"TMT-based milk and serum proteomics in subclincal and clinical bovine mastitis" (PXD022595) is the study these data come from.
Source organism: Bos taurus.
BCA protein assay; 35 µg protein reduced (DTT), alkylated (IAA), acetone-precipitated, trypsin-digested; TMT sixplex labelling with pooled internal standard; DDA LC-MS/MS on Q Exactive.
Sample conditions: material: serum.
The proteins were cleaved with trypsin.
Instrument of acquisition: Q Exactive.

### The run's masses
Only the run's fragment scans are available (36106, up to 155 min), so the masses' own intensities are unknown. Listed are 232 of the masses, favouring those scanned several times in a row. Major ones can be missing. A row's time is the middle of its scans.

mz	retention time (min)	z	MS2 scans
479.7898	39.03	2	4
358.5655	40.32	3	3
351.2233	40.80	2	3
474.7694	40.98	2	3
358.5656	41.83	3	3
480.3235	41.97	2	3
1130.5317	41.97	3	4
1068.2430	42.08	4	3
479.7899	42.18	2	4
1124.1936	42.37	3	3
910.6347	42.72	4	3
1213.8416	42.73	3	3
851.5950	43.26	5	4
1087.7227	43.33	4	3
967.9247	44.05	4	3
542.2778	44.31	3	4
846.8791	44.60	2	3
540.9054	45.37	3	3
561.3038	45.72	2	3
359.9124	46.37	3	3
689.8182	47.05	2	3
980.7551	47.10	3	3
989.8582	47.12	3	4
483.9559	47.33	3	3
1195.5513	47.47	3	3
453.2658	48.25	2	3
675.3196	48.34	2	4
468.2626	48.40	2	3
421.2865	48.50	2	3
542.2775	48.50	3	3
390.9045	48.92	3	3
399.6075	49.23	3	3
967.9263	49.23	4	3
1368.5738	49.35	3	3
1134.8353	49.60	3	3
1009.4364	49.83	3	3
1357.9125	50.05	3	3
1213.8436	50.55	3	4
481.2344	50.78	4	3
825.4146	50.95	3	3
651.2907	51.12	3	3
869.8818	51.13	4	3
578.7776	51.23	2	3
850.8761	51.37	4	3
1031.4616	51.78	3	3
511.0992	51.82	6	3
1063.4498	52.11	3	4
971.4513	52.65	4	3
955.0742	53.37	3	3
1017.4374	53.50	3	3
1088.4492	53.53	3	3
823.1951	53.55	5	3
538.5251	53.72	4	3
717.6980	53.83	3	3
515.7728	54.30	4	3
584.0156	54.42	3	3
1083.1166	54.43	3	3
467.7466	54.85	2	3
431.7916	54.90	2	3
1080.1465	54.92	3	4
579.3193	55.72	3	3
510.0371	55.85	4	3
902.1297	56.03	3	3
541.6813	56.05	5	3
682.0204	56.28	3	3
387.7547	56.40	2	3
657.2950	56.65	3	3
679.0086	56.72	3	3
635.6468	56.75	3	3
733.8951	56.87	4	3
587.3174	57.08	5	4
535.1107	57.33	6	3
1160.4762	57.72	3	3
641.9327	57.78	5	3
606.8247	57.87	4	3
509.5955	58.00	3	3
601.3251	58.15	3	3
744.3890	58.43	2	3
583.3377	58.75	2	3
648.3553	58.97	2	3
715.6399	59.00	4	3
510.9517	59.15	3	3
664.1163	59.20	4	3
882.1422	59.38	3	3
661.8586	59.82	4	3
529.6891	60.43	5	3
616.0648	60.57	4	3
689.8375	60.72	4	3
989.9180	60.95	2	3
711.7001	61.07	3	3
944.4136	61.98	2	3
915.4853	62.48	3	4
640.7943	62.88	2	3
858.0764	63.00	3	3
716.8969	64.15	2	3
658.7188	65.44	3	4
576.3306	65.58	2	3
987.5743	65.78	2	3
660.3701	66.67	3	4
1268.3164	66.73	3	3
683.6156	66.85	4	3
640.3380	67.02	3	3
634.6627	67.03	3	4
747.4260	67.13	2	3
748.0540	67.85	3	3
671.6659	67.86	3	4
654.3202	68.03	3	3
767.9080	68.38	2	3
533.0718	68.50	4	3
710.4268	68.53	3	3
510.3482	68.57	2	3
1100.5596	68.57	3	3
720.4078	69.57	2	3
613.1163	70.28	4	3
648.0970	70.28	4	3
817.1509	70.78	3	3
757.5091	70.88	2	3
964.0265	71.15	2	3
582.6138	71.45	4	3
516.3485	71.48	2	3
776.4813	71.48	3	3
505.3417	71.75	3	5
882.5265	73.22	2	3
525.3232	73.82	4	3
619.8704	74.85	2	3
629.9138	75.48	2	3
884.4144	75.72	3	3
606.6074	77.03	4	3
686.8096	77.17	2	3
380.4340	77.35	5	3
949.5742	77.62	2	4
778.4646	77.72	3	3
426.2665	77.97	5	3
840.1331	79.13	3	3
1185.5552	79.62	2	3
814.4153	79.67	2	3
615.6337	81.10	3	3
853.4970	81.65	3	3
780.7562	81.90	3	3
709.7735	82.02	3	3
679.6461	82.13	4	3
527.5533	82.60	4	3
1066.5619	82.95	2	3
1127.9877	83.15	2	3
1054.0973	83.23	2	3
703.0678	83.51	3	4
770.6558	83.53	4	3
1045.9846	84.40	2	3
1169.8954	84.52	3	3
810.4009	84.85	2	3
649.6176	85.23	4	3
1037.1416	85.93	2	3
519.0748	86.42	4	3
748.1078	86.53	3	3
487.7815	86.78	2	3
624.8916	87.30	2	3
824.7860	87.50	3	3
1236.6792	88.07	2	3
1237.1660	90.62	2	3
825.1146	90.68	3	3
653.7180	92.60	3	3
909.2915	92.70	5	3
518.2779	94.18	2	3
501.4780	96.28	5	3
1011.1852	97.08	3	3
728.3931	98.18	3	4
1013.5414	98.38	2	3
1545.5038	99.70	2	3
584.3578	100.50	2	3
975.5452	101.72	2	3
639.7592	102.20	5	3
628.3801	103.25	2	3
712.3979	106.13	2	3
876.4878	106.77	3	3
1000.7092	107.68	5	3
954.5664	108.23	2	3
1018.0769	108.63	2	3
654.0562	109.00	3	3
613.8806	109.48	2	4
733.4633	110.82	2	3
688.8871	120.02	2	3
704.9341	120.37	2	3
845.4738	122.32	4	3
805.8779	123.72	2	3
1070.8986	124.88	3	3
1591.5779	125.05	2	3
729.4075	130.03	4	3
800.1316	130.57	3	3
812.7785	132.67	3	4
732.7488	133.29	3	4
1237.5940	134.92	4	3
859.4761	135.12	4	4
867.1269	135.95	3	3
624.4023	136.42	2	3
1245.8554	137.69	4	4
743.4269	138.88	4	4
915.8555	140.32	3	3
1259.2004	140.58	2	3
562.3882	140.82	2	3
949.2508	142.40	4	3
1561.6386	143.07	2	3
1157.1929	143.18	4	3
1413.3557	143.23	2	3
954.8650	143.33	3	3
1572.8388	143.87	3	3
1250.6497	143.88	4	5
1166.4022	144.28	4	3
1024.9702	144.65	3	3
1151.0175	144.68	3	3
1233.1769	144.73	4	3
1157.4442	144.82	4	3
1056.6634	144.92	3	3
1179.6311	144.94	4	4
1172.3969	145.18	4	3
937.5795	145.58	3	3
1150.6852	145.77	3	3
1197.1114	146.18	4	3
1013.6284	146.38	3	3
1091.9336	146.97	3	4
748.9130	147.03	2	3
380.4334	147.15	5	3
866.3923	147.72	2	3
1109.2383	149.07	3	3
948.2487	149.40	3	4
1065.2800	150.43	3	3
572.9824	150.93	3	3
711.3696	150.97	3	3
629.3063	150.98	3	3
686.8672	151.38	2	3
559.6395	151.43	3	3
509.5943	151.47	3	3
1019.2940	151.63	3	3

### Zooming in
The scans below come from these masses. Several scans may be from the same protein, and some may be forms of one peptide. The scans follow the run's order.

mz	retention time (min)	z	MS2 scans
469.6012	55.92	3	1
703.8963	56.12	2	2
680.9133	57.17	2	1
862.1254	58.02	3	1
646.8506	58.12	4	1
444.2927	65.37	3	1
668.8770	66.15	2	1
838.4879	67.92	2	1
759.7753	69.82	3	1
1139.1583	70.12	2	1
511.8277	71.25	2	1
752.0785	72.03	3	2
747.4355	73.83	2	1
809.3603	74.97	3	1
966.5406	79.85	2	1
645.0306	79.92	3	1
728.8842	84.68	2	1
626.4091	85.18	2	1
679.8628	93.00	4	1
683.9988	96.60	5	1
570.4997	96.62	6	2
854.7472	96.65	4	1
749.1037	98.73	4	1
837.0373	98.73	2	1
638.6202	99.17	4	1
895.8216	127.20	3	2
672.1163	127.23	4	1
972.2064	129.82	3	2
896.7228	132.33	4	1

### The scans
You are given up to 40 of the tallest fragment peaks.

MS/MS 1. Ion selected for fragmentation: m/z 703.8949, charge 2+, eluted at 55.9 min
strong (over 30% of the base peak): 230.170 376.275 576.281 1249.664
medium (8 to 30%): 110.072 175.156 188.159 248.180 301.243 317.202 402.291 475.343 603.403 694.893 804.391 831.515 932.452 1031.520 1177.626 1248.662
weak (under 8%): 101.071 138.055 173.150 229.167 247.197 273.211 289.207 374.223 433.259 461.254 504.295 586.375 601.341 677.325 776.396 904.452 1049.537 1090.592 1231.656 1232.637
Labelled peaks: 376.28 = y(1) | 475.34 = y(2) | 603.40 = y(3) | 831.52 = y(5) | 1090.59 = y(8) | 317.20 = b(1) | 374.22 = b(2) | 461.25 = b(3) | 576.28 = b(4) | 804.39 = b(6) | 932.45 = b(7) | 1031.52 = b(8) | 586.38 = y(3)-NH3 | 289.21 = a(1) | 433.26 = a(3) | 776.40 = a(6) | 904.45 = a(7) | 694.89 = p-H2O++ | 101.07 = imm. Q | 230.17 = cleaved tag
Candidate: (+229.16)-SGSDEVQVK(+229.16)
Match confidence: fairly high
Protein: Complement C3 (C3, Q2UVX4)

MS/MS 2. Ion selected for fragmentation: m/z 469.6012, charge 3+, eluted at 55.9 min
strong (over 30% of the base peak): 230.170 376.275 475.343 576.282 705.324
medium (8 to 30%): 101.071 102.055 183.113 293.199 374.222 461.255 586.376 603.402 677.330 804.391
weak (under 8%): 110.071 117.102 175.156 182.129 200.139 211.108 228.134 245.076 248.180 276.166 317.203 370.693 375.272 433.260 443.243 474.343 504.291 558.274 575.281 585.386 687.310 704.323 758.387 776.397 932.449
The same neutral mass as scan 1, in a different charge state and at about the same time. Recurring here: scan 1's b(2), b(3), b(4), b(6), b(7), y(1), y(2) and y(3).
Labelled peaks: 376.28 = y(1) | 475.34 = y(2) | 603.40 = y(3) | 317.20 = b(1) | 374.22 = b(2) | 461.26 = b(3) | 576.28 = b(4) | 705.32 = b(5) | 804.39 = b(6) | 932.45 = b(7) | 586.38 = y(3)-NH3 | 443.24 = b(3)-H2O | 558.27 = b(4)-H2O | 687.31 = b(5)-H2O | 433.26 = a(3) | 677.33 = a(5) | 776.40 = a(6) | 200.14 = int(VQ-CO) | 228.13 = int(VQ) | 245.08 = int(DE) | 101.07 = imm. Q | 102.06 = imm. E | 230.17 = cleaved tag
Candidate: (+229.16)-SGSDEVQVK(+229.16)
Match confidence: high
Protein: Complement C3 (C3, Q2UVX4)

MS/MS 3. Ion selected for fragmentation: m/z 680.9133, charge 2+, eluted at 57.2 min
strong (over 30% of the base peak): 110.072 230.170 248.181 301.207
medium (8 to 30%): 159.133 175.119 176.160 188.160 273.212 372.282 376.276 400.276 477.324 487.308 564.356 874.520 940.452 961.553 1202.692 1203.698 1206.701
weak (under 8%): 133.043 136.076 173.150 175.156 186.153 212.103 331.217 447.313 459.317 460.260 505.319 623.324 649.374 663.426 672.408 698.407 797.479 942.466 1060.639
Labelled peaks: 376.28 = y(1) | 477.32 = y(2) | 564.36 = y(3) | 663.43 = y(4) | 874.52 = y(6) | 961.55 = y(7) | 301.21 = b(1) | 400.28 = b(2) | 487.31 = b(3) | 698.41 = b(5) | 797.48 = b(6) | 273.21 = a(1) | 372.28 = a(2) | 459.32 = a(3) | 672.41 = p-NH3++ | 230.17 = cleaved tag
Candidate: (+229.16)-AVSPNVSTK(+229.16)
Match confidence: high
Protein: Peptidoglycan recognition protein 1 (PGLYRP2, E1BH94)

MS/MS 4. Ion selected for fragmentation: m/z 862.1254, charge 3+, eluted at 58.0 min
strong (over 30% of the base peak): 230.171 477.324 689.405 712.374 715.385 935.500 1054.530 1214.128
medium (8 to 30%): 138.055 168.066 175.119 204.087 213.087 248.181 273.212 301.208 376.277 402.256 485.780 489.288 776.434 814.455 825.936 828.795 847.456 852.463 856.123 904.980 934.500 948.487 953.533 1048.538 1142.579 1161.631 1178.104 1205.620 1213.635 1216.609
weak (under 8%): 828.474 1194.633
Labelled peaks: 376.28 = y(1) | 477.32 = y(2) | 689.41 = y(4) | 776.43 = y(5) | 934.50 = y(7) | 1161.63 = y(9) | 935.50 = y(16)++ | 1048.54 = y(18)++ | 1142.58 = y(20)++ | 301.21 = b(1) | 402.26 = b(2) | 489.29 = b(3) | 715.39 = b(5) | 814.46 = b(6) | 485.78 = b(7)++ | 712.37 = b(12)++ | 825.94 = b(14)++ | 904.98 = b(16)++ | 948.49 = b(17)++ | 1054.53 = b(19)++ | 953.53 = b(7)-NH3 | 1194.63 = b(10)-NH3 | 273.21 = a(1) | 856.12 = p-H2O+++ | 213.09 = int(PD) | 230.17 = cleaved tag
Candidate: (+229.16)-ATSPEVRPGSPDVQASSPDTK(+229.16)
Match confidence: high
Protein: Peptidoglycan recognition protein 1 (PGLYRP2, E1BH94)

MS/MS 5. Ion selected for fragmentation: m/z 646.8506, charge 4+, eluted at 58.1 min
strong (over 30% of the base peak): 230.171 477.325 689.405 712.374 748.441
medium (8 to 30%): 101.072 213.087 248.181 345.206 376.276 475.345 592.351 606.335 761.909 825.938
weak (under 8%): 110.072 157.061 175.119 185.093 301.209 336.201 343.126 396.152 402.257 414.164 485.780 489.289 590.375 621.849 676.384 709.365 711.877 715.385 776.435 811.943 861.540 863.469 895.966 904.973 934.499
Same neutral mass as scan 4, at another charge and at about the same time. Shared peaks include that scan's b(12)++, b(14)++, b(16)++, y(1), y(2), y(4), y(5) and y(7).
Labelled peaks: 376.28 = y(1) | 477.33 = y(2) | 592.35 = y(3) | 689.41 = y(4) | 345.21 = y(4)++ | 776.44 = y(5) | 863.47 = y(6) | 934.50 = y(7) | 301.21 = b(1) | 402.26 = b(2) | 489.29 = b(3) | 715.39 = b(5) | 485.78 = b(7)++ | 606.34 = b(10)++ | 712.37 = b(12)++ | 761.91 = b(13)++ | 825.94 = b(14)++ | 904.97 = b(16)++ | 336.20 = y(4)-H2O++ | 895.97 = b(16)-H2O++ | 185.09 = int(SP) | 213.09 = int(PD) | 101.07 = imm. Q | 230.17 = cleaved tag
Candidate: (+229.16)-ATSPEVRPGSPDVQASSPDTK(+229.16)
Match confidence: high
Protein: Peptidoglycan recognition protein 1 (PGLYRP2, E1BH94)

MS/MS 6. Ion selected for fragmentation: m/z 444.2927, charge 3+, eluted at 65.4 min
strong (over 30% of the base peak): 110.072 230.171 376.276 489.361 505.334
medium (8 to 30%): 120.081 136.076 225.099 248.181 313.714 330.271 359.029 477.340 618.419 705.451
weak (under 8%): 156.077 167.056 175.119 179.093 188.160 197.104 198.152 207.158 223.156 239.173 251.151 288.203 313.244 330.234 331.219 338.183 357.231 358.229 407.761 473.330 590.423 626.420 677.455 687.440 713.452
Labelled peaks: 376.28 = y(1) | 489.36 = y(2) | 626.42 = y(3) | 313.71 = y(3)++ | 713.45 = y(4) | 357.23 = y(4)++ | 505.33 = b(2) | 618.42 = b(3) | 705.45 = b(4) | 687.44 = b(4)-H2O | 330.27 = a(1) | 477.34 = a(2) | 590.42 = a(3) | 677.46 = a(4) | 197.10 = int(SH-CO) | 223.16 = int(HI-CO) | 225.10 = int(SH) | 251.15 = int(HI) | 338.18 = int(ISH) | 110.07 = imm. H | 120.08 = imm. F | 230.17 = cleaved tag
Candidate: K(+229.16)FISHIK(+229.16)
Match confidence: medium
Protein: Complement C3 (C3, Q2UVX4), if the peptide is right

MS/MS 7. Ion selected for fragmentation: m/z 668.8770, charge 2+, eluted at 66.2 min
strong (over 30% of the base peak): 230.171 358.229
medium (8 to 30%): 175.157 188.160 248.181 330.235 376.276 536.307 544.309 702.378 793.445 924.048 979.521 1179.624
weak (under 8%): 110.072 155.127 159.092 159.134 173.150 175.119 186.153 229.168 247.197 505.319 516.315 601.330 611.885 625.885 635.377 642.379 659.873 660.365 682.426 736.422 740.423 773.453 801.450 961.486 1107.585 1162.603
Labelled peaks: 376.28 = y(1) | 536.31 = y(2) | 635.38 = y(3) | 736.42 = y(4) | 793.45 = y(5) | 979.52 = y(6) | 358.23 = b(1) | 544.31 = b(2) | 601.33 = b(3) | 702.38 = b(4) | 801.45 = b(5) | 961.49 = b(6) | 330.24 = a(1) | 516.32 = a(2) | 773.45 = a(5) | 659.87 = p-H2O++ | 660.37 = p-NH3++ | 159.09 = imm. W | 230.17 = cleaved tag
Candidate: (+229.16)-QWGTVC(+57.02)K(+229.16)
Match confidence: high
Protein: CD5 molecule like (CD5L, A6QNW7)

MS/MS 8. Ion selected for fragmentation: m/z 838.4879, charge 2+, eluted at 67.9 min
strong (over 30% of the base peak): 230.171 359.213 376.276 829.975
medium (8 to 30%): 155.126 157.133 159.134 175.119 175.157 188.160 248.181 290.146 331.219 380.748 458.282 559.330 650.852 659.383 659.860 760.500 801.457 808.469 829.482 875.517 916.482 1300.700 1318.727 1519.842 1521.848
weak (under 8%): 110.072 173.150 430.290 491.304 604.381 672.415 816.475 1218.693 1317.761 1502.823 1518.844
Labelled peaks: 376.28 = y(1) | 491.30 = y(2) | 875.52 = y(5) | 1218.69 = y(8) | 1317.76 = y(9) | 659.38 = y(9)++ | 359.21 = b(1) | 458.28 = b(2) | 559.33 = b(3) | 672.42 = b(4) | 801.46 = b(5) | 916.48 = b(6) | 1300.70 = b(9) | 650.85 = b(9)++ | 331.22 = a(1) | 430.29 = a(2) | 829.48 = p-H2O++ | 829.98 = p-NH3++ | 230.17 = cleaved tag
Candidate: (+229.16)-EVTLEDRLDK(+229.16)
Match confidence: high
Protein: Complement C3 (C3, Q2UVX4)

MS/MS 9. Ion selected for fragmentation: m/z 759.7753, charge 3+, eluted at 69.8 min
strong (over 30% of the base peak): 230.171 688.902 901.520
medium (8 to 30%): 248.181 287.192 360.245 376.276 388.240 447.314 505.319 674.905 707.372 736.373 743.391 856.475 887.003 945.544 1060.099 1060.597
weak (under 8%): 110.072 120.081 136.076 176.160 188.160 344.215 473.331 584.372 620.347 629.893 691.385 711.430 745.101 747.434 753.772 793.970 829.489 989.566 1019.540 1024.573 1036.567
Labelled peaks: 376.28 = y(1) | 505.32 = y(2) | 620.35 = y(3) | 691.39 = y(4) | 901.52 = y(6) | 629.89 = y(7)++ | 711.43 = y(8)++ | 945.54 = y(13)++ | 287.19 = b(1) | 388.24 = b(2) | 743.39 = b(6) | 856.48 = b(7) | 1019.54 = b(8) | 688.90 = b(9)++ | 793.97 = b(11)++ | 829.49 = b(12)++ | 887.00 = b(13)++ | 360.25 = a(2) | 753.77 = p-H2O+++ | 136.08 = imm. Y | 230.17 = cleaved tag
Candidate: (+229.16)-GTPSGNLYK(+229.16)PLADEK(+229.16)
Match confidence: high
Protein: CD5 molecule like (CD5L, A6QNW7)

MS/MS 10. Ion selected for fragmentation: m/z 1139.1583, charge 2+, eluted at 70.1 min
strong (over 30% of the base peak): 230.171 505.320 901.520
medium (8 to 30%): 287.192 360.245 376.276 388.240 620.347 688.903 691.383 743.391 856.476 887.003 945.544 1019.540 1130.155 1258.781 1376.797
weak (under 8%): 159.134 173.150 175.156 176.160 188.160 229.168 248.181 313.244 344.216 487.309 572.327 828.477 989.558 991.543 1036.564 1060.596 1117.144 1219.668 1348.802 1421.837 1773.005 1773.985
Same neutral mass as scan 9, in a different charge state and at about the same time. Recurring here: scan 9's b(9)++, b(13)++, y(1), y(2), y(3), y(4), y(6) and y(13)++.
Labelled peaks: 376.28 = y(1) | 505.32 = y(2) | 620.35 = y(3) | 691.38 = y(4) | 901.52 = y(6) | 1258.78 = y(7) | 1421.84 = y(8) | 945.54 = y(13)++ | 287.19 = b(1) | 388.24 = b(2) | 572.33 = b(4) | 743.39 = b(6) | 856.48 = b(7) | 1019.54 = b(8) | 1376.80 = b(9) | 688.90 = b(9)++ | 1773.01 = b(13) | 887.00 = b(13)++ | 487.31 = y(2)-H2O | 360.25 = a(2) | 828.48 = a(7) | 991.54 = a(8) | 1348.80 = a(9) | 1130.16 = p-H2O++ | 230.17 = cleaved tag
Candidate: (+229.16)-GTPSGNLYK(+229.16)PLADEK(+229.16)
Match confidence: high
Protein: CD5 molecule like (CD5L, A6QNW7)

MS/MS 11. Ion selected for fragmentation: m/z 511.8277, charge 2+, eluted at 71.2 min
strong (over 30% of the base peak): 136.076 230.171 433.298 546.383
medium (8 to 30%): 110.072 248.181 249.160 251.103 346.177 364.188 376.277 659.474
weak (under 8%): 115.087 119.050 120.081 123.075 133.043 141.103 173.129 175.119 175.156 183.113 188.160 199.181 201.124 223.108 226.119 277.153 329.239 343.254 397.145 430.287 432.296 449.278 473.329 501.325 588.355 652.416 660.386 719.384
Labelled peaks: 376.28 = y(1) | 433.30 = y(2) | 546.38 = y(3) | 659.47 = y(4) | 201.12 = b(2) | 364.19 = b(3) | 183.11 = b(2)-H2O | 346.18 = b(3)-H2O | 173.13 = a(2) | 223.11 = int(SY-CO) | 249.16 = int(YI-CO) | 251.10 = int(SY) | 277.15 = int(YI) | 136.08 = imm. Y | 230.17 = cleaved tag
Candidate: ISYIIGK(+229.16)
Match confidence: high
Protein: Complement C3 (C3, Q2UVX4)

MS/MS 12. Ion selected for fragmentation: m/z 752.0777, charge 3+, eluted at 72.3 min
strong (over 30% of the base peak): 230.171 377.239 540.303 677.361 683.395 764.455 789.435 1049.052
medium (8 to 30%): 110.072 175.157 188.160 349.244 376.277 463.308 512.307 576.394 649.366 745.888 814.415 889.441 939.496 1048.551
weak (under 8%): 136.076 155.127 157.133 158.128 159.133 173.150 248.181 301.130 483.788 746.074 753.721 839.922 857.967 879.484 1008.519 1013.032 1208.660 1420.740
Labelled peaks: 376.28 = y(1) | 463.31 = y(2) | 576.39 = y(3) | 764.46 = y(5) | 879.48 = y(6) | 1008.52 = y(7) | 683.40 = y(8)++ | 789.44 = y(10)++ | 857.97 = y(11)++ | 939.50 = y(12)++ | 377.24 = b(1) | 540.30 = b(2) | 677.36 = b(3) | 889.44 = b(5) | 745.89 = b(8)++ | 839.92 = b(10)++ | 349.24 = a(1) | 512.31 = a(2) | 649.37 = a(3) | 746.07 = p-H2O+++ | 301.13 = int(YH) | 814.42 = int(PDK(+229.16)ED) | 110.07 = imm. H | 136.08 = imm. Y | 230.17 = cleaved tag
Candidate: (+229.16)-FYHPDK(+229.16)EDGMLSK(+229.16)
Match confidence: high
Protein: Complement C3 (C3, Q2UVX4)

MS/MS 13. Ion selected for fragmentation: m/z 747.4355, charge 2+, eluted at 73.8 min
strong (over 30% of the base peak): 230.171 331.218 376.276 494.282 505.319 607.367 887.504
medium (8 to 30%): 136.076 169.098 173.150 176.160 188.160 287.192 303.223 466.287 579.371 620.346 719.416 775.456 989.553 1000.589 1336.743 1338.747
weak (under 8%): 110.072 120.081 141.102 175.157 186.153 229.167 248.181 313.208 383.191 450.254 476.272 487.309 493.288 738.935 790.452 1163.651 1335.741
Labelled peaks: 376.28 = y(1) | 505.32 = y(2) | 620.35 = y(3) | 719.42 = y(4) | 790.45 = y(5) | 887.50 = y(6) | 1000.59 = y(7) | 1163.65 = y(8) | 331.22 = b(1) | 494.28 = b(2) | 607.37 = b(3) | 775.46 = b(5) | 989.55 = b(7) | 487.31 = y(2)-H2O | 476.27 = b(2)-H2O | 303.22 = a(1) | 466.29 = a(2) | 579.37 = a(3) | 141.10 = int(PA-CO) | 169.10 = int(PA) | 383.19 = int(PAVD) | 136.08 = imm. Y | 230.17 = cleaved tag
Candidate: (+229.16)-TYLPAVDEK(+229.16)
Match confidence: high
Protein: Apolipoprotein C-II (APOC2, P19034)

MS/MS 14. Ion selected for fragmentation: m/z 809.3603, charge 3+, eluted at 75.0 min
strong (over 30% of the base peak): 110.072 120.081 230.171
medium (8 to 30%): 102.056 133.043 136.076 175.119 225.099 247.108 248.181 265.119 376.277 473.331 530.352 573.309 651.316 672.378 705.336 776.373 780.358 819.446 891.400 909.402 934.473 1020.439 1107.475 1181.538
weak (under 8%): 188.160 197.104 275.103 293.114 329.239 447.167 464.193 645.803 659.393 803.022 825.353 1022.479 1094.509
Labelled peaks: 175.12 = y(1) | 464.19 = y(3) | 705.34 = y(6) | 776.37 = y(7) | 891.40 = y(8) | 1020.44 = y(9) | 1107.48 = y(10) | 329.24 = b(1) | 573.31 = b(3) | 672.38 = b(4) | 819.45 = b(5) | 934.47 = b(6) | 1094.51 = b(7) | 1181.54 = b(8) | 825.35 = b(12)++ | 447.17 = y(3)-NH3 | 803.02 = p-H2O+++ | 197.10 = int(SH-CO) | 225.10 = int(SH) | 102.06 = imm. E | 110.07 = imm. H | 120.08 = imm. F | 133.04 = imm. C(cam) | 230.17 = cleaved tag
Candidate: (+229.16)-VEDVFDC(+57.02)SHSEDAGAIC(+57.02)ER selected as M+1
Match confidence: high
Protein: CD5 molecule like (CD5L, A6QNW7)

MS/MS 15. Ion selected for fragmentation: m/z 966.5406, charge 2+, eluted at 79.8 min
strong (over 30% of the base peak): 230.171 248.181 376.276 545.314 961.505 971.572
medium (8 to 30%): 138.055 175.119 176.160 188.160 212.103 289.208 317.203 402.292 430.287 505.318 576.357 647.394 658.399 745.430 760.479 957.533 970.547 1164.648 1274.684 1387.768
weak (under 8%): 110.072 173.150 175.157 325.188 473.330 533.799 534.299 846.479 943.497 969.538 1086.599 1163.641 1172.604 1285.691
Labelled peaks: 376.28 = y(1) | 505.32 = y(2) | 576.36 = y(3) | 647.39 = y(4) | 760.48 = y(5) | 971.57 = y(7) | 1086.60 = y(8) | 1274.68 = y(10) | 1387.77 = y(11) | 317.20 = b(1) | 430.29 = b(2) | 545.31 = b(3) | 658.40 = b(4) | 745.43 = b(5) | 846.48 = b(6) | 961.51 = b(7) | 1172.60 = b(9) | 1285.69 = b(10) | 943.50 = b(7)-H2O | 289.21 = a(1) | 402.29 = a(2) | 957.53 = p-H2O++ | 212.10 = int(PN) | 325.19 = int(PNL) | 230.17 = cleaved tag
Candidate: (+229.16)-SLDLSTDPNLAAEK(+229.16)
Match confidence: high
Protein: Angiotensinogen (AGT, P01017)

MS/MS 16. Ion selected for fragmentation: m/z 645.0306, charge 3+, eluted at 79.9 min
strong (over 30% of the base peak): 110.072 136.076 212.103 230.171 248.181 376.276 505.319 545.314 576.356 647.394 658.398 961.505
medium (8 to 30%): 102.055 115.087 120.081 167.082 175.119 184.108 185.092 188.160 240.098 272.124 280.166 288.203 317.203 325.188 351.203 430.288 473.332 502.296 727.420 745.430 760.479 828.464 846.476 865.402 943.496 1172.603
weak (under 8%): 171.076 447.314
Labelled peaks: 376.28 = y(1) | 505.32 = y(2) | 576.36 = y(3) | 647.39 = y(4) | 760.48 = y(5) | 317.20 = b(1) | 430.29 = b(2) | 545.31 = b(3) | 658.40 = b(4) | 745.43 = b(5) | 846.48 = b(6) | 961.51 = b(7) | 1172.60 = b(9) | 280.17 = y(3)-NH3++ | 727.42 = b(5)-H2O | 828.46 = b(6)-H2O | 943.50 = b(7)-H2O | 184.11 = int(PN-CO) | 212.10 = int(PN) | 272.12 = int(AAE) | 325.19 = int(PNL) | 102.06 = imm. E | 230.17 = cleaved tag
Candidate: (+229.16)-SLDLSTDPNLAAEK(+229.16) selected as M+1
Match confidence: high
Protein: Angiotensinogen (AGT, P01017)

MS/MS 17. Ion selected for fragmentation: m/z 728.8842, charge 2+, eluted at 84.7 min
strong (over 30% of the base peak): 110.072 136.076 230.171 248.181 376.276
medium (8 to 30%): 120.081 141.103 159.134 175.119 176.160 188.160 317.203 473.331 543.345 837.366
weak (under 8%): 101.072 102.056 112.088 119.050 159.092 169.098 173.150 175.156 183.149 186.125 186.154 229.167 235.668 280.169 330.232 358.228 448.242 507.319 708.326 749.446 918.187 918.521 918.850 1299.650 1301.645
Labelled peaks: 376.28 = y(1) | 507.32 = y(2) | 749.45 = y(4) | 317.20 = b(1) | 448.24 = b(2) | 708.33 = b(4) | 837.37 = b(5) | 102.06 = imm. E | 230.17 = cleaved tag
Candidate: (+229.16)-SMMEEIMK(+229.16)
Match confidence: fairly high
Protein: Fibrinogen gamma-B chain (FGG, P12799)

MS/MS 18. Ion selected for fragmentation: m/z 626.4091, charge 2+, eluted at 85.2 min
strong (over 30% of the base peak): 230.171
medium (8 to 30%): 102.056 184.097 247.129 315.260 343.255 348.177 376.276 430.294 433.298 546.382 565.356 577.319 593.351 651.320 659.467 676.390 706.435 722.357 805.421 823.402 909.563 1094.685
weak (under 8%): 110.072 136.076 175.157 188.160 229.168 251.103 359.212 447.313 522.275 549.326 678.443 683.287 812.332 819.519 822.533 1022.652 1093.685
Compared with scan 11, the neutral mass is about 229.16 Da heavier. Shared peaks include that scan's y(1), y(2), y(3) and y(4). Moved by the same mass: that scan's b(3) to 593.35.
Labelled peaks: 376.28 = y(1) | 433.30 = y(2) | 546.38 = y(3) | 659.47 = y(4) | 822.53 = y(5) | 909.56 = y(6) | 343.26 = b(1) | 593.35 = b(3) | 706.44 = b(4) | 819.52 = b(5) | 315.26 = a(1) | 565.36 = a(3) | 678.44 = a(4) | 251.10 = int(SY) | 136.08 = imm. Y | 230.17 = cleaved tag
Candidate: (+229.16)-ISYIIGK(+229.16)
Match confidence: high
Protein: Complement C3 (C3, Q2UVX4)

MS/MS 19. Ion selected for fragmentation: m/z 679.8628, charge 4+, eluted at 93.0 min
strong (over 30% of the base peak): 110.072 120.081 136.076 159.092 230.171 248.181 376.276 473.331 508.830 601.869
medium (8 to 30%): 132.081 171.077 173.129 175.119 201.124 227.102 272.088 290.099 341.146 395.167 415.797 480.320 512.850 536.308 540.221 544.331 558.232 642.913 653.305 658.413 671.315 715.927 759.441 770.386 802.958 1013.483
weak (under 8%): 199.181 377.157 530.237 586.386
Labelled peaks: 376.28 = y(1) | 473.33 = y(2) | 415.80 = y(3)++ | 480.32 = y(4)++ | 508.83 = y(5)++ | 601.87 = y(6)++ | 658.41 = y(7)++ | 715.93 = y(8)++ | 759.44 = y(9)++ | 802.96 = y(10)++ | 395.17 = b(4) | 558.23 = b(5) | 671.32 = b(6) | 770.39 = b(7) | 1013.48 = b(9) | 377.16 = b(4)-H2O | 540.22 = b(5)-H2O | 653.31 = b(6)-H2O | 530.24 = a(5) | 272.09 = int(SSD-H2O) | 290.10 = int(SSD) | 544.33 = int(GEK(+229.16)) | 110.07 = imm. H | 136.08 = imm. Y | 159.09 = imm. W | 230.17 = cleaved tag
Candidate: EGAHYLVWGVSSDLWGEK(+229.16)PK(+229.16)
Match confidence: fairly high
Protein: Complement C3 (C3, Q2UVX4)

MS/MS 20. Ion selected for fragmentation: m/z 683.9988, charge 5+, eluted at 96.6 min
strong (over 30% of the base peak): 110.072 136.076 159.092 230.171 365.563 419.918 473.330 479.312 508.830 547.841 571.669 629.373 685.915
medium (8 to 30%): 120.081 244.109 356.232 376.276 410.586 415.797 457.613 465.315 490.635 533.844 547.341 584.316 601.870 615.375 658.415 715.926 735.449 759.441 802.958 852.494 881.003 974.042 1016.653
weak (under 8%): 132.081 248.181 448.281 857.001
Compared with scan 19, the neutral mass is about 699.54 Da heavier. The peaks in common include that scan's y(2), y(3)++, y(5)++, y(6)++, y(7)++, y(8)++, y(9)++ and y(10)++.
Labelled peaks: 376.28 = y(1) | 473.33 = y(2) | 415.80 = y(3)++ | 1016.65 = y(5) | 508.83 = y(5)++ | 601.87 = y(6)++ | 658.42 = y(7)++ | 715.93 = y(8)++ | 759.44 = y(9)++ | 802.96 = y(10)++ | 852.49 = y(11)++ | 881.00 = y(12)++ | 974.04 = y(13)++ | 479.31 = b(5)++ | 547.84 = b(6)++ | 365.56 = b(6)+++ | 629.37 = b(7)++ | 419.92 = b(7)+++ | 685.92 = b(8)++ | 457.61 = b(8)+++ | 735.45 = b(9)++ | 490.64 = b(9)+++ | 857.00 = b(11)++ | 571.67 = b(11)+++ | 244.11 = int(WG) | 110.07 = imm. H | 136.08 = imm. Y | 159.09 = imm. W | 230.17 = cleaved tag
Candidate: (+229.16)-LK(+229.16)EGAHYLVWGVSSDLWGEK(+229.16)PK(+229.16)
Match confidence: high
Protein: Complement C3 (C3, Q2UVX4)

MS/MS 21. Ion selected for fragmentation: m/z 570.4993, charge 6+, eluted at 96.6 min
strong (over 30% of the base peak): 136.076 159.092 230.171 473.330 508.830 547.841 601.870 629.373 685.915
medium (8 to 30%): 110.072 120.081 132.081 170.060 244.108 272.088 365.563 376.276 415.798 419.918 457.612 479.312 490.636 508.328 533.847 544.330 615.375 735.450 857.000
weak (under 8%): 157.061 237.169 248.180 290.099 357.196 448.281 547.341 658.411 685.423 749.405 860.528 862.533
Labelled peaks: 376.28 = y(1) | 473.33 = y(2) | 237.17 = y(2)++ | 415.80 = y(3)++ | 508.83 = y(5)++ | 601.87 = y(6)++ | 658.41 = y(7)++ | 479.31 = b(5)++ | 547.84 = b(6)++ | 365.56 = b(6)+++ | 629.37 = b(7)++ | 419.92 = b(7)+++ | 685.92 = b(8)++ | 457.61 = b(8)+++ | 735.45 = b(9)++ | 490.64 = b(9)+++ | 857.00 = b(11)++ | 244.11 = int(WG) | 272.09 = int(SSD-H2O) | 290.10 = int(SSD) | 357.20 = int(LWG) | 544.33 = int(K(+229.16)EG) | 110.07 = imm. H | 136.08 = imm. Y | 159.09 = imm. W | 230.17 = cleaved tag
Candidate: (+229.16)-LK(+229.16)EGAHYLVWGVSSDLWGEK(+229.16)PK(+229.16) selected as M+2
Match confidence: high
Protein: Complement C3 (C3, Q2UVX4)

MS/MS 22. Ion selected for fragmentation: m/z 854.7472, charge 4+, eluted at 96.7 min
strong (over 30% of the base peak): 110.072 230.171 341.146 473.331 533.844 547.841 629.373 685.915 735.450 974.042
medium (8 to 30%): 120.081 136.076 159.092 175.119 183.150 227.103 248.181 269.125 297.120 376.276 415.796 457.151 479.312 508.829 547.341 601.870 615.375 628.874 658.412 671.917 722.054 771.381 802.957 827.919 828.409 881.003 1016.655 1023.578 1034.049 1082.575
The same neutral mass as scan 20, at another charge and at about the same time. The peaks in common include scan 20's y(3)++, y(5), y(5)++, y(6)++, y(7)++, y(10)++, y(12)++ and y(13)++.
Labelled peaks: 376.28 = y(1) | 473.33 = y(2) | 415.80 = y(3)++ | 1016.66 = y(5) | 508.83 = y(5)++ | 601.87 = y(6)++ | 658.41 = y(7)++ | 802.96 = y(10)++ | 881.00 = y(12)++ | 974.04 = y(13)++ | 1023.58 = y(14)++ | 479.31 = b(5)++ | 547.84 = b(6)++ | 629.37 = b(7)++ | 685.92 = b(8)++ | 735.45 = b(9)++ | 110.07 = imm. H | 136.08 = imm. Y | 159.09 = imm. W | 230.17 = cleaved tag
Candidate: (+229.16)-LK(+229.16)EGAHYLVWGVSSDLWGEK(+229.16)PK(+229.16)
Match confidence: high
Protein: Complement C3 (C3, Q2UVX4)

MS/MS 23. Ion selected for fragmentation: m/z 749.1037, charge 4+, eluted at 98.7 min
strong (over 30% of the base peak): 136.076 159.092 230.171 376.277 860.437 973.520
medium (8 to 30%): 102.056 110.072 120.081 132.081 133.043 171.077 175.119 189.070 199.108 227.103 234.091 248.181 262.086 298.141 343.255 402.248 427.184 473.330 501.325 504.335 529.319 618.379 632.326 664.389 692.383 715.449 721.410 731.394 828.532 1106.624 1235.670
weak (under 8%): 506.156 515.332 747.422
Labelled peaks: 376.28 = y(1) | 504.34 = y(2) | 618.38 = y(3) | 747.42 = y(4) | 632.33 = b(3) | 731.39 = b(4) | 860.44 = b(5) | 973.52 = b(6) | 298.14 = int(PEA) | 427.18 = int(PEAE) | 102.06 = imm. E | 133.04 = imm. C(cam) | 159.09 = imm. W | 230.17 = cleaved tag
Candidate: (+229.16)-DTWVELWPEAEEC(+57.02)QDEENQK(+229.16)
Match confidence: fairly high
Protein: Complement C3 (C3, Q2UVX4)

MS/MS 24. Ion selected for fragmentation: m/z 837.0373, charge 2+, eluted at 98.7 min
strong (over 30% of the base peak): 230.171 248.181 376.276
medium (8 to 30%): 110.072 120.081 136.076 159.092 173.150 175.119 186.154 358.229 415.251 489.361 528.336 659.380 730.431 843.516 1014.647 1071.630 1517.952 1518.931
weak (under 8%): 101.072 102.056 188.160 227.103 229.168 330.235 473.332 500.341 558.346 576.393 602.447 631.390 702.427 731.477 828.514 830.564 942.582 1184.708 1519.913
Labelled peaks: 376.28 = y(1) | 489.36 = y(2) | 602.45 = y(3) | 731.48 = y(4) | 830.56 = y(5) | 730.43 = b(4) | 843.52 = b(5) | 942.58 = b(6) | 1071.63 = b(7) | 1184.71 = b(8) | 828.51 = p-NH3++ | 102.06 = imm. E | 230.17 = cleaved tag
Candidate: (+229.16)-ALC(+57.02)RLVELLK(+229.16)
Match confidence: high
Protein: WASH complex subunit 4 (WASHC4, A0A3Q1MJ20)

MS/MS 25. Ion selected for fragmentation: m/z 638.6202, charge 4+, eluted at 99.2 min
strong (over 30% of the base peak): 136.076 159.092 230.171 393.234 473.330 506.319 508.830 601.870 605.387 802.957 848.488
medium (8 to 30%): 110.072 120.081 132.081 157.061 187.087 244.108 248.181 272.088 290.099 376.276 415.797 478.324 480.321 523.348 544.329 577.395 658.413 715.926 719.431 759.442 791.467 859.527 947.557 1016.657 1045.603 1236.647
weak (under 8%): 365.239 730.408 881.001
Against scan 19, this peptide measures about 164.97 Da lighter. Recurring here: scan 19's y(3)++, y(4)++, y(5)++, y(6)++, y(7)++, y(8)++, y(9)++ and y(10)++.
Labelled peaks: 376.28 = y(1) | 473.33 = y(2) | 415.80 = y(3)++ | 480.32 = y(4)++ | 1016.66 = y(5) | 508.83 = y(5)++ | 601.87 = y(6)++ | 658.41 = y(7)++ | 715.93 = y(8)++ | 759.44 = y(9)++ | 802.96 = y(10)++ | 881.00 = y(12)++ | 393.23 = b(1) | 506.32 = b(2) | 605.39 = b(3) | 791.47 = b(4) | 848.49 = b(5) | 947.56 = b(6) | 1236.65 = b(9) | 365.24 = a(1) | 478.32 = a(2) | 577.40 = a(3) | 244.11 = int(WG) | 272.09 = int(SSD-H2O) | 290.10 = int(SSD) | 544.33 = int(GEK(+229.16)) | 730.41 = int(WGEK(+229.16)) | 136.08 = imm. Y | 159.09 = imm. W | 230.17 = cleaved tag
Candidate: (+229.16)-YLVWGVSSDLWGEK(+229.16)PK(+229.16)
Match confidence: high
Protein: Complement C3 (C3, Q2UVX4)

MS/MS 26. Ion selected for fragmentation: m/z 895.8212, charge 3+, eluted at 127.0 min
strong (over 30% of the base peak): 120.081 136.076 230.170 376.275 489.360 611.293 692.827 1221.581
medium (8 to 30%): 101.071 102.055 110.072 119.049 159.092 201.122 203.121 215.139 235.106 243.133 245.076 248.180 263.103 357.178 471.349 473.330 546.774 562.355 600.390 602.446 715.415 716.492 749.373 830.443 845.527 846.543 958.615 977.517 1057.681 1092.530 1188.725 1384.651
Labelled peaks: 376.28 = y(1) | 489.36 = y(2) | 602.45 = y(3) | 716.49 = y(4) | 845.53 = y(5) | 958.62 = y(6) | 1057.68 = y(7) | 1188.73 = y(8) | 471.35 = b(2) | 600.39 = b(3) | 715.42 = b(4) | 830.44 = b(5) | 977.52 = b(6) | 1092.53 = b(7) | 546.77 = b(7)++ | 1221.58 = b(8) | 611.29 = b(8)++ | 1384.65 = b(9) | 692.83 = b(9)++ | 749.37 = b(10)++ | 215.14 = int(LE-CO) | 235.11 = int(DF-CO) | 243.13 = int(LE) | 245.08 = int(ED) | 263.10 = int(DF) | 357.18 = int(IEN) | 102.06 = imm. E | 120.08 = imm. F | 136.08 = imm. Y | 230.17 = cleaved tag
Candidate: K(+229.16)LEDDFDEYIMVIENIIK(+229.16)
Match confidence: fairly high
Protein: Complement C3 (C3, Q2UVX4)

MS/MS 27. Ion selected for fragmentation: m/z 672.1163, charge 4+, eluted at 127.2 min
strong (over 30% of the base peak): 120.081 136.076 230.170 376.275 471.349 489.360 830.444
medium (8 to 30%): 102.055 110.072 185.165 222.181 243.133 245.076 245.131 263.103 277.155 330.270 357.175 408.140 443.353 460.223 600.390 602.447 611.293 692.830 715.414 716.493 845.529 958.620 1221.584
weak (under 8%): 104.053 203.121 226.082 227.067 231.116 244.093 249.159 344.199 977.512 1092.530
The same neutral mass as scan 26, at another charge and at about the same time. The peaks in common include that scan's b(8)++, b(9)++, y(1), y(2), y(3), y(4), y(5) and y(6).
Labelled peaks: 376.28 = y(1) | 489.36 = y(2) | 602.45 = y(3) | 716.49 = y(4) | 845.53 = y(5) | 958.62 = y(6) | 471.35 = b(2) | 600.39 = b(3) | 715.41 = b(4) | 830.44 = b(5) | 977.51 = b(6) | 1092.53 = b(7) | 1221.58 = b(8) | 611.29 = b(8)++ | 692.83 = b(9)++ | 330.27 = a(1) | 443.35 = a(2) | 203.12 = int(MV-CO) | 226.08 = int(EN-H2O) | 227.07 = int(ED-H2O) | 231.12 = int(MV) | 243.13 = int(LE) | 244.09 = int(EN) | 245.08 = int(ED) | 245.13 = int(IM) | 249.16 = int(YI-CO) | 263.10 = int(DF) | 277.16 = int(YI) | 344.20 = int(IMV) | 357.18 = int(IEN) | 408.14 = int(DEY) | 102.06 = imm. E | 104.05 = imm. M | 120.08 = imm. F | 136.08 = imm. Y | 230.17 = cleaved tag
Candidate: K(+229.16)LEDDFDEYIMVIENIIK(+229.16)
Match confidence: high
Protein: Complement C3 (C3, Q2UVX4)

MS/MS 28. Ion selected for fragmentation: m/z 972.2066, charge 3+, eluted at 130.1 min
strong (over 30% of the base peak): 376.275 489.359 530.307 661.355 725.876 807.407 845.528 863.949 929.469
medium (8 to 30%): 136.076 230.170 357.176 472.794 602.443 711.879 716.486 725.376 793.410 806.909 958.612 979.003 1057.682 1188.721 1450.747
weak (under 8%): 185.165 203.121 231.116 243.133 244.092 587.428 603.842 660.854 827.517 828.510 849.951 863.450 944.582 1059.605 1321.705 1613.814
Compared with scan 26, this peptide measures about 229.16 Da heavier. Recurring here: that scan's y(1), y(2), y(3), y(4), y(5), y(6), y(7) and y(8). Moved by the same mass, divided by the ion's charge: scan 26's b(4) to 944.58, b(5) to 1059.61, b(7) to 1321.71, b(7)++ to 661.36, b(8) to 1450.75.
Labelled peaks: 376.28 = y(1) | 489.36 = y(2) | 602.44 = y(3) | 716.49 = y(4) | 845.53 = y(5) | 958.61 = y(6) | 1057.68 = y(7) | 1188.72 = y(8) | 587.43 = b(1) | 944.58 = b(4) | 472.79 = b(4)++ | 1059.61 = b(5) | 530.31 = b(5)++ | 603.84 = b(6)++ | 1321.71 = b(7) | 661.36 = b(7)++ | 1450.75 = b(8) | 725.88 = b(8)++ | 1613.81 = b(9) | 807.41 = b(9)++ | 863.95 = b(10)++ | 929.47 = b(11)++ | 979.00 = b(12)++ | 827.52 = y(5)-H2O | 203.12 = int(MV-CO) | 231.12 = int(MV) | 243.13 = int(LE) | 244.09 = int(EN) | 357.18 = int(IEN) | 136.08 = imm. Y | 230.17 = cleaved tag
Candidate: (+229.16)-K(+229.16)LEDDFDEYIMVIENIIK(+229.16)
Match confidence: high
Protein: Complement C3 (C3, Q2UVX4)

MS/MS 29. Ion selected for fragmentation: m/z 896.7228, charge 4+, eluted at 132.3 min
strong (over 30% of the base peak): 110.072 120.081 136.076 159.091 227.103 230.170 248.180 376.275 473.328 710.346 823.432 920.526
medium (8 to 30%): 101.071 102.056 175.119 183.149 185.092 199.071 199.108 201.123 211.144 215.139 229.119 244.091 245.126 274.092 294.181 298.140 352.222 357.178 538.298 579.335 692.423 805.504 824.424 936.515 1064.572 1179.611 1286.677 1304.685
Labelled peaks: 175.12 = y(1) | 538.30 = y(4) | 710.35 = y(6) | 823.43 = y(7) | 936.52 = y(8) | 1064.57 = y(10) | 1179.61 = y(11) | 579.34 = b(3) | 692.42 = b(4) | 805.50 = b(5) | 920.53 = b(6) | 1304.69 = b(10) | 245.13 = y(2)-NH3 | 1286.68 = b(10)-H2O | 183.15 = int(PL-CO) | 185.09 = int(SP) | 199.11 = int(PE-CO) | 201.12 = int(LS) | 211.14 = int(PL) | 215.14 = int(TL) | 227.10 = int(PE) | 229.12 = int(LD) | 244.09 = int(N(+0.98)GA) | 298.14 = int(PEA) | 357.18 = int(LN(+0.98)GA) | 102.06 = imm. E | 120.08 = imm. F | 136.08 = imm. Y | 230.17 = cleaved tag
Candidate: (+229.16)-TFTLLDPEASPLTTAFLN(+0.98)GALDGALLGDYLSR selected as M+1
Match confidence: fairly high
Not ruled out: (+229.16)-TFTLLDPEASPLTTAFLNGALDGALLGDYLSR selected as M+2 (very low)
A deamidated peptide is hard to tell from a heavier isotope of the unmodified one.
Protein: Peptidoglycan recognition protein 1 (PGLYRP2, E1BH94)

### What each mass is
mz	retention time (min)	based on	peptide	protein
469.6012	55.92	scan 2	(+229.16)-SGSDEVQVK(+229.16)	C3
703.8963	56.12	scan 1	(+229.16)-SGSDEVQVK(+229.16)	C3
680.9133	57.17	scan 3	(+229.16)-AVSPNVSTK(+229.16)	PGLYRP2
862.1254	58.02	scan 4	(+229.16)-ATSPEVRPGSPDVQASSPDTK(+229.16)	PGLYRP2
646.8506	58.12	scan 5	(+229.16)-ATSPEVRPGSPDVQASSPDTK(+229.16)	PGLYRP2
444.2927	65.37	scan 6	K(+229.16)FISHIK(+229.16) (uncertain)	C3, if the peptide is right
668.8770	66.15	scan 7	(+229.16)-QWGTVC(+57.02)K(+229.16)	CD5L
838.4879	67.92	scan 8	(+229.16)-EVTLEDRLDK(+229.16)	C3
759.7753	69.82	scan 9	(+229.16)-GTPSGNLYK(+229.16)PLADEK(+229.16)	CD5L
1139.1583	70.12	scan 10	(+229.16)-GTPSGNLYK(+229.16)PLADEK(+229.16)	CD5L
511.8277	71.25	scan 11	ISYIIGK(+229.16)	C3
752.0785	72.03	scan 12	(+229.16)-FYHPDK(+229.16)EDGMLSK(+229.16)	C3
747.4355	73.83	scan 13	(+229.16)-TYLPAVDEK(+229.16)	APOC2
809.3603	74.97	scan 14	(+229.16)-VEDVFDC(+57.02)SHSEDAGAIC(+57.02)ER selected as M+1	CD5L
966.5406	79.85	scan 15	(+229.16)-SLDLSTDPNLAAEK(+229.16)	AGT
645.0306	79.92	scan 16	(+229.16)-SLDLSTDPNLAAEK(+229.16) selected as M+1	AGT
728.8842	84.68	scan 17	(+229.16)-SMMEEIMK(+229.16)	FGG
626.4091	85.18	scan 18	(+229.16)-ISYIIGK(+229.16)	C3
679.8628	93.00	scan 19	EGAHYLVWGVSSDLWGEK(+229.16)PK(+229.16)	C3
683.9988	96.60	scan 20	(+229.16)-LK(+229.16)EGAHYLVWGVSSDLWGEK(+229.16)PK(+229.16)	C3
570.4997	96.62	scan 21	(+229.16)-LK(+229.16)EGAHYLVWGVSSDLWGEK(+229.16)PK(+229.16) selected as M+2	C3
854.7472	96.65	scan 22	(+229.16)-LK(+229.16)EGAHYLVWGVSSDLWGEK(+229.16)PK(+229.16)	C3
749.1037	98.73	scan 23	(+229.16)-DTWVELWPEAEEC(+57.02)QDEENQK(+229.16)	C3
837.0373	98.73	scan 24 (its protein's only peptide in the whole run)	(+229.16)-ALC(+57.02)RLVELLK(+229.16)	WASHC4 (rests on one peptide)
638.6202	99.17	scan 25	(+229.16)-YLVWGVSSDLWGEK(+229.16)PK(+229.16)	C3
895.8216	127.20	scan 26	K(+229.16)LEDDFDEYIMVIENIIK(+229.16)	C3
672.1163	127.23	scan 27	K(+229.16)LEDDFDEYIMVIENIIK(+229.16)	C3
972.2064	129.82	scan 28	(+229.16)-K(+229.16)LEDDFDEYIMVIENIIK(+229.16)	C3
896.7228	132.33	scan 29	(+229.16)-TFTLLDPEASPLTTAFLN(+0.98)GALDGALLGDYLSR selected as M+1	PGLYRP2

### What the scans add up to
- Scans 1, 2, 8, 11, 12, 18, 19, 20, 21, 22, 23, 25, 26, 27 and 28: 9 peptides of Complement C3 (C3, Q2UVX4). These scans cover residues 1490-1502, 1524-1533, 1551-1577 and 1594-1642 of its 1661 residues. Scan 6 may belong here too.
- Scans 3, 4, 5 and 29: 3 peptides of Peptidoglycan recognition protein 1 (PGLYRP2, E1BH94). These scans cover residues 189-197, 203-223 and 272-303 of its 591 residues.
- Scans 7, 9, 10 and 14: 3 peptides of CD5 molecule like (CD5L, A6QNW7). These scans cover residues 72-86, 217-235 and 257-263 of its 451 residues.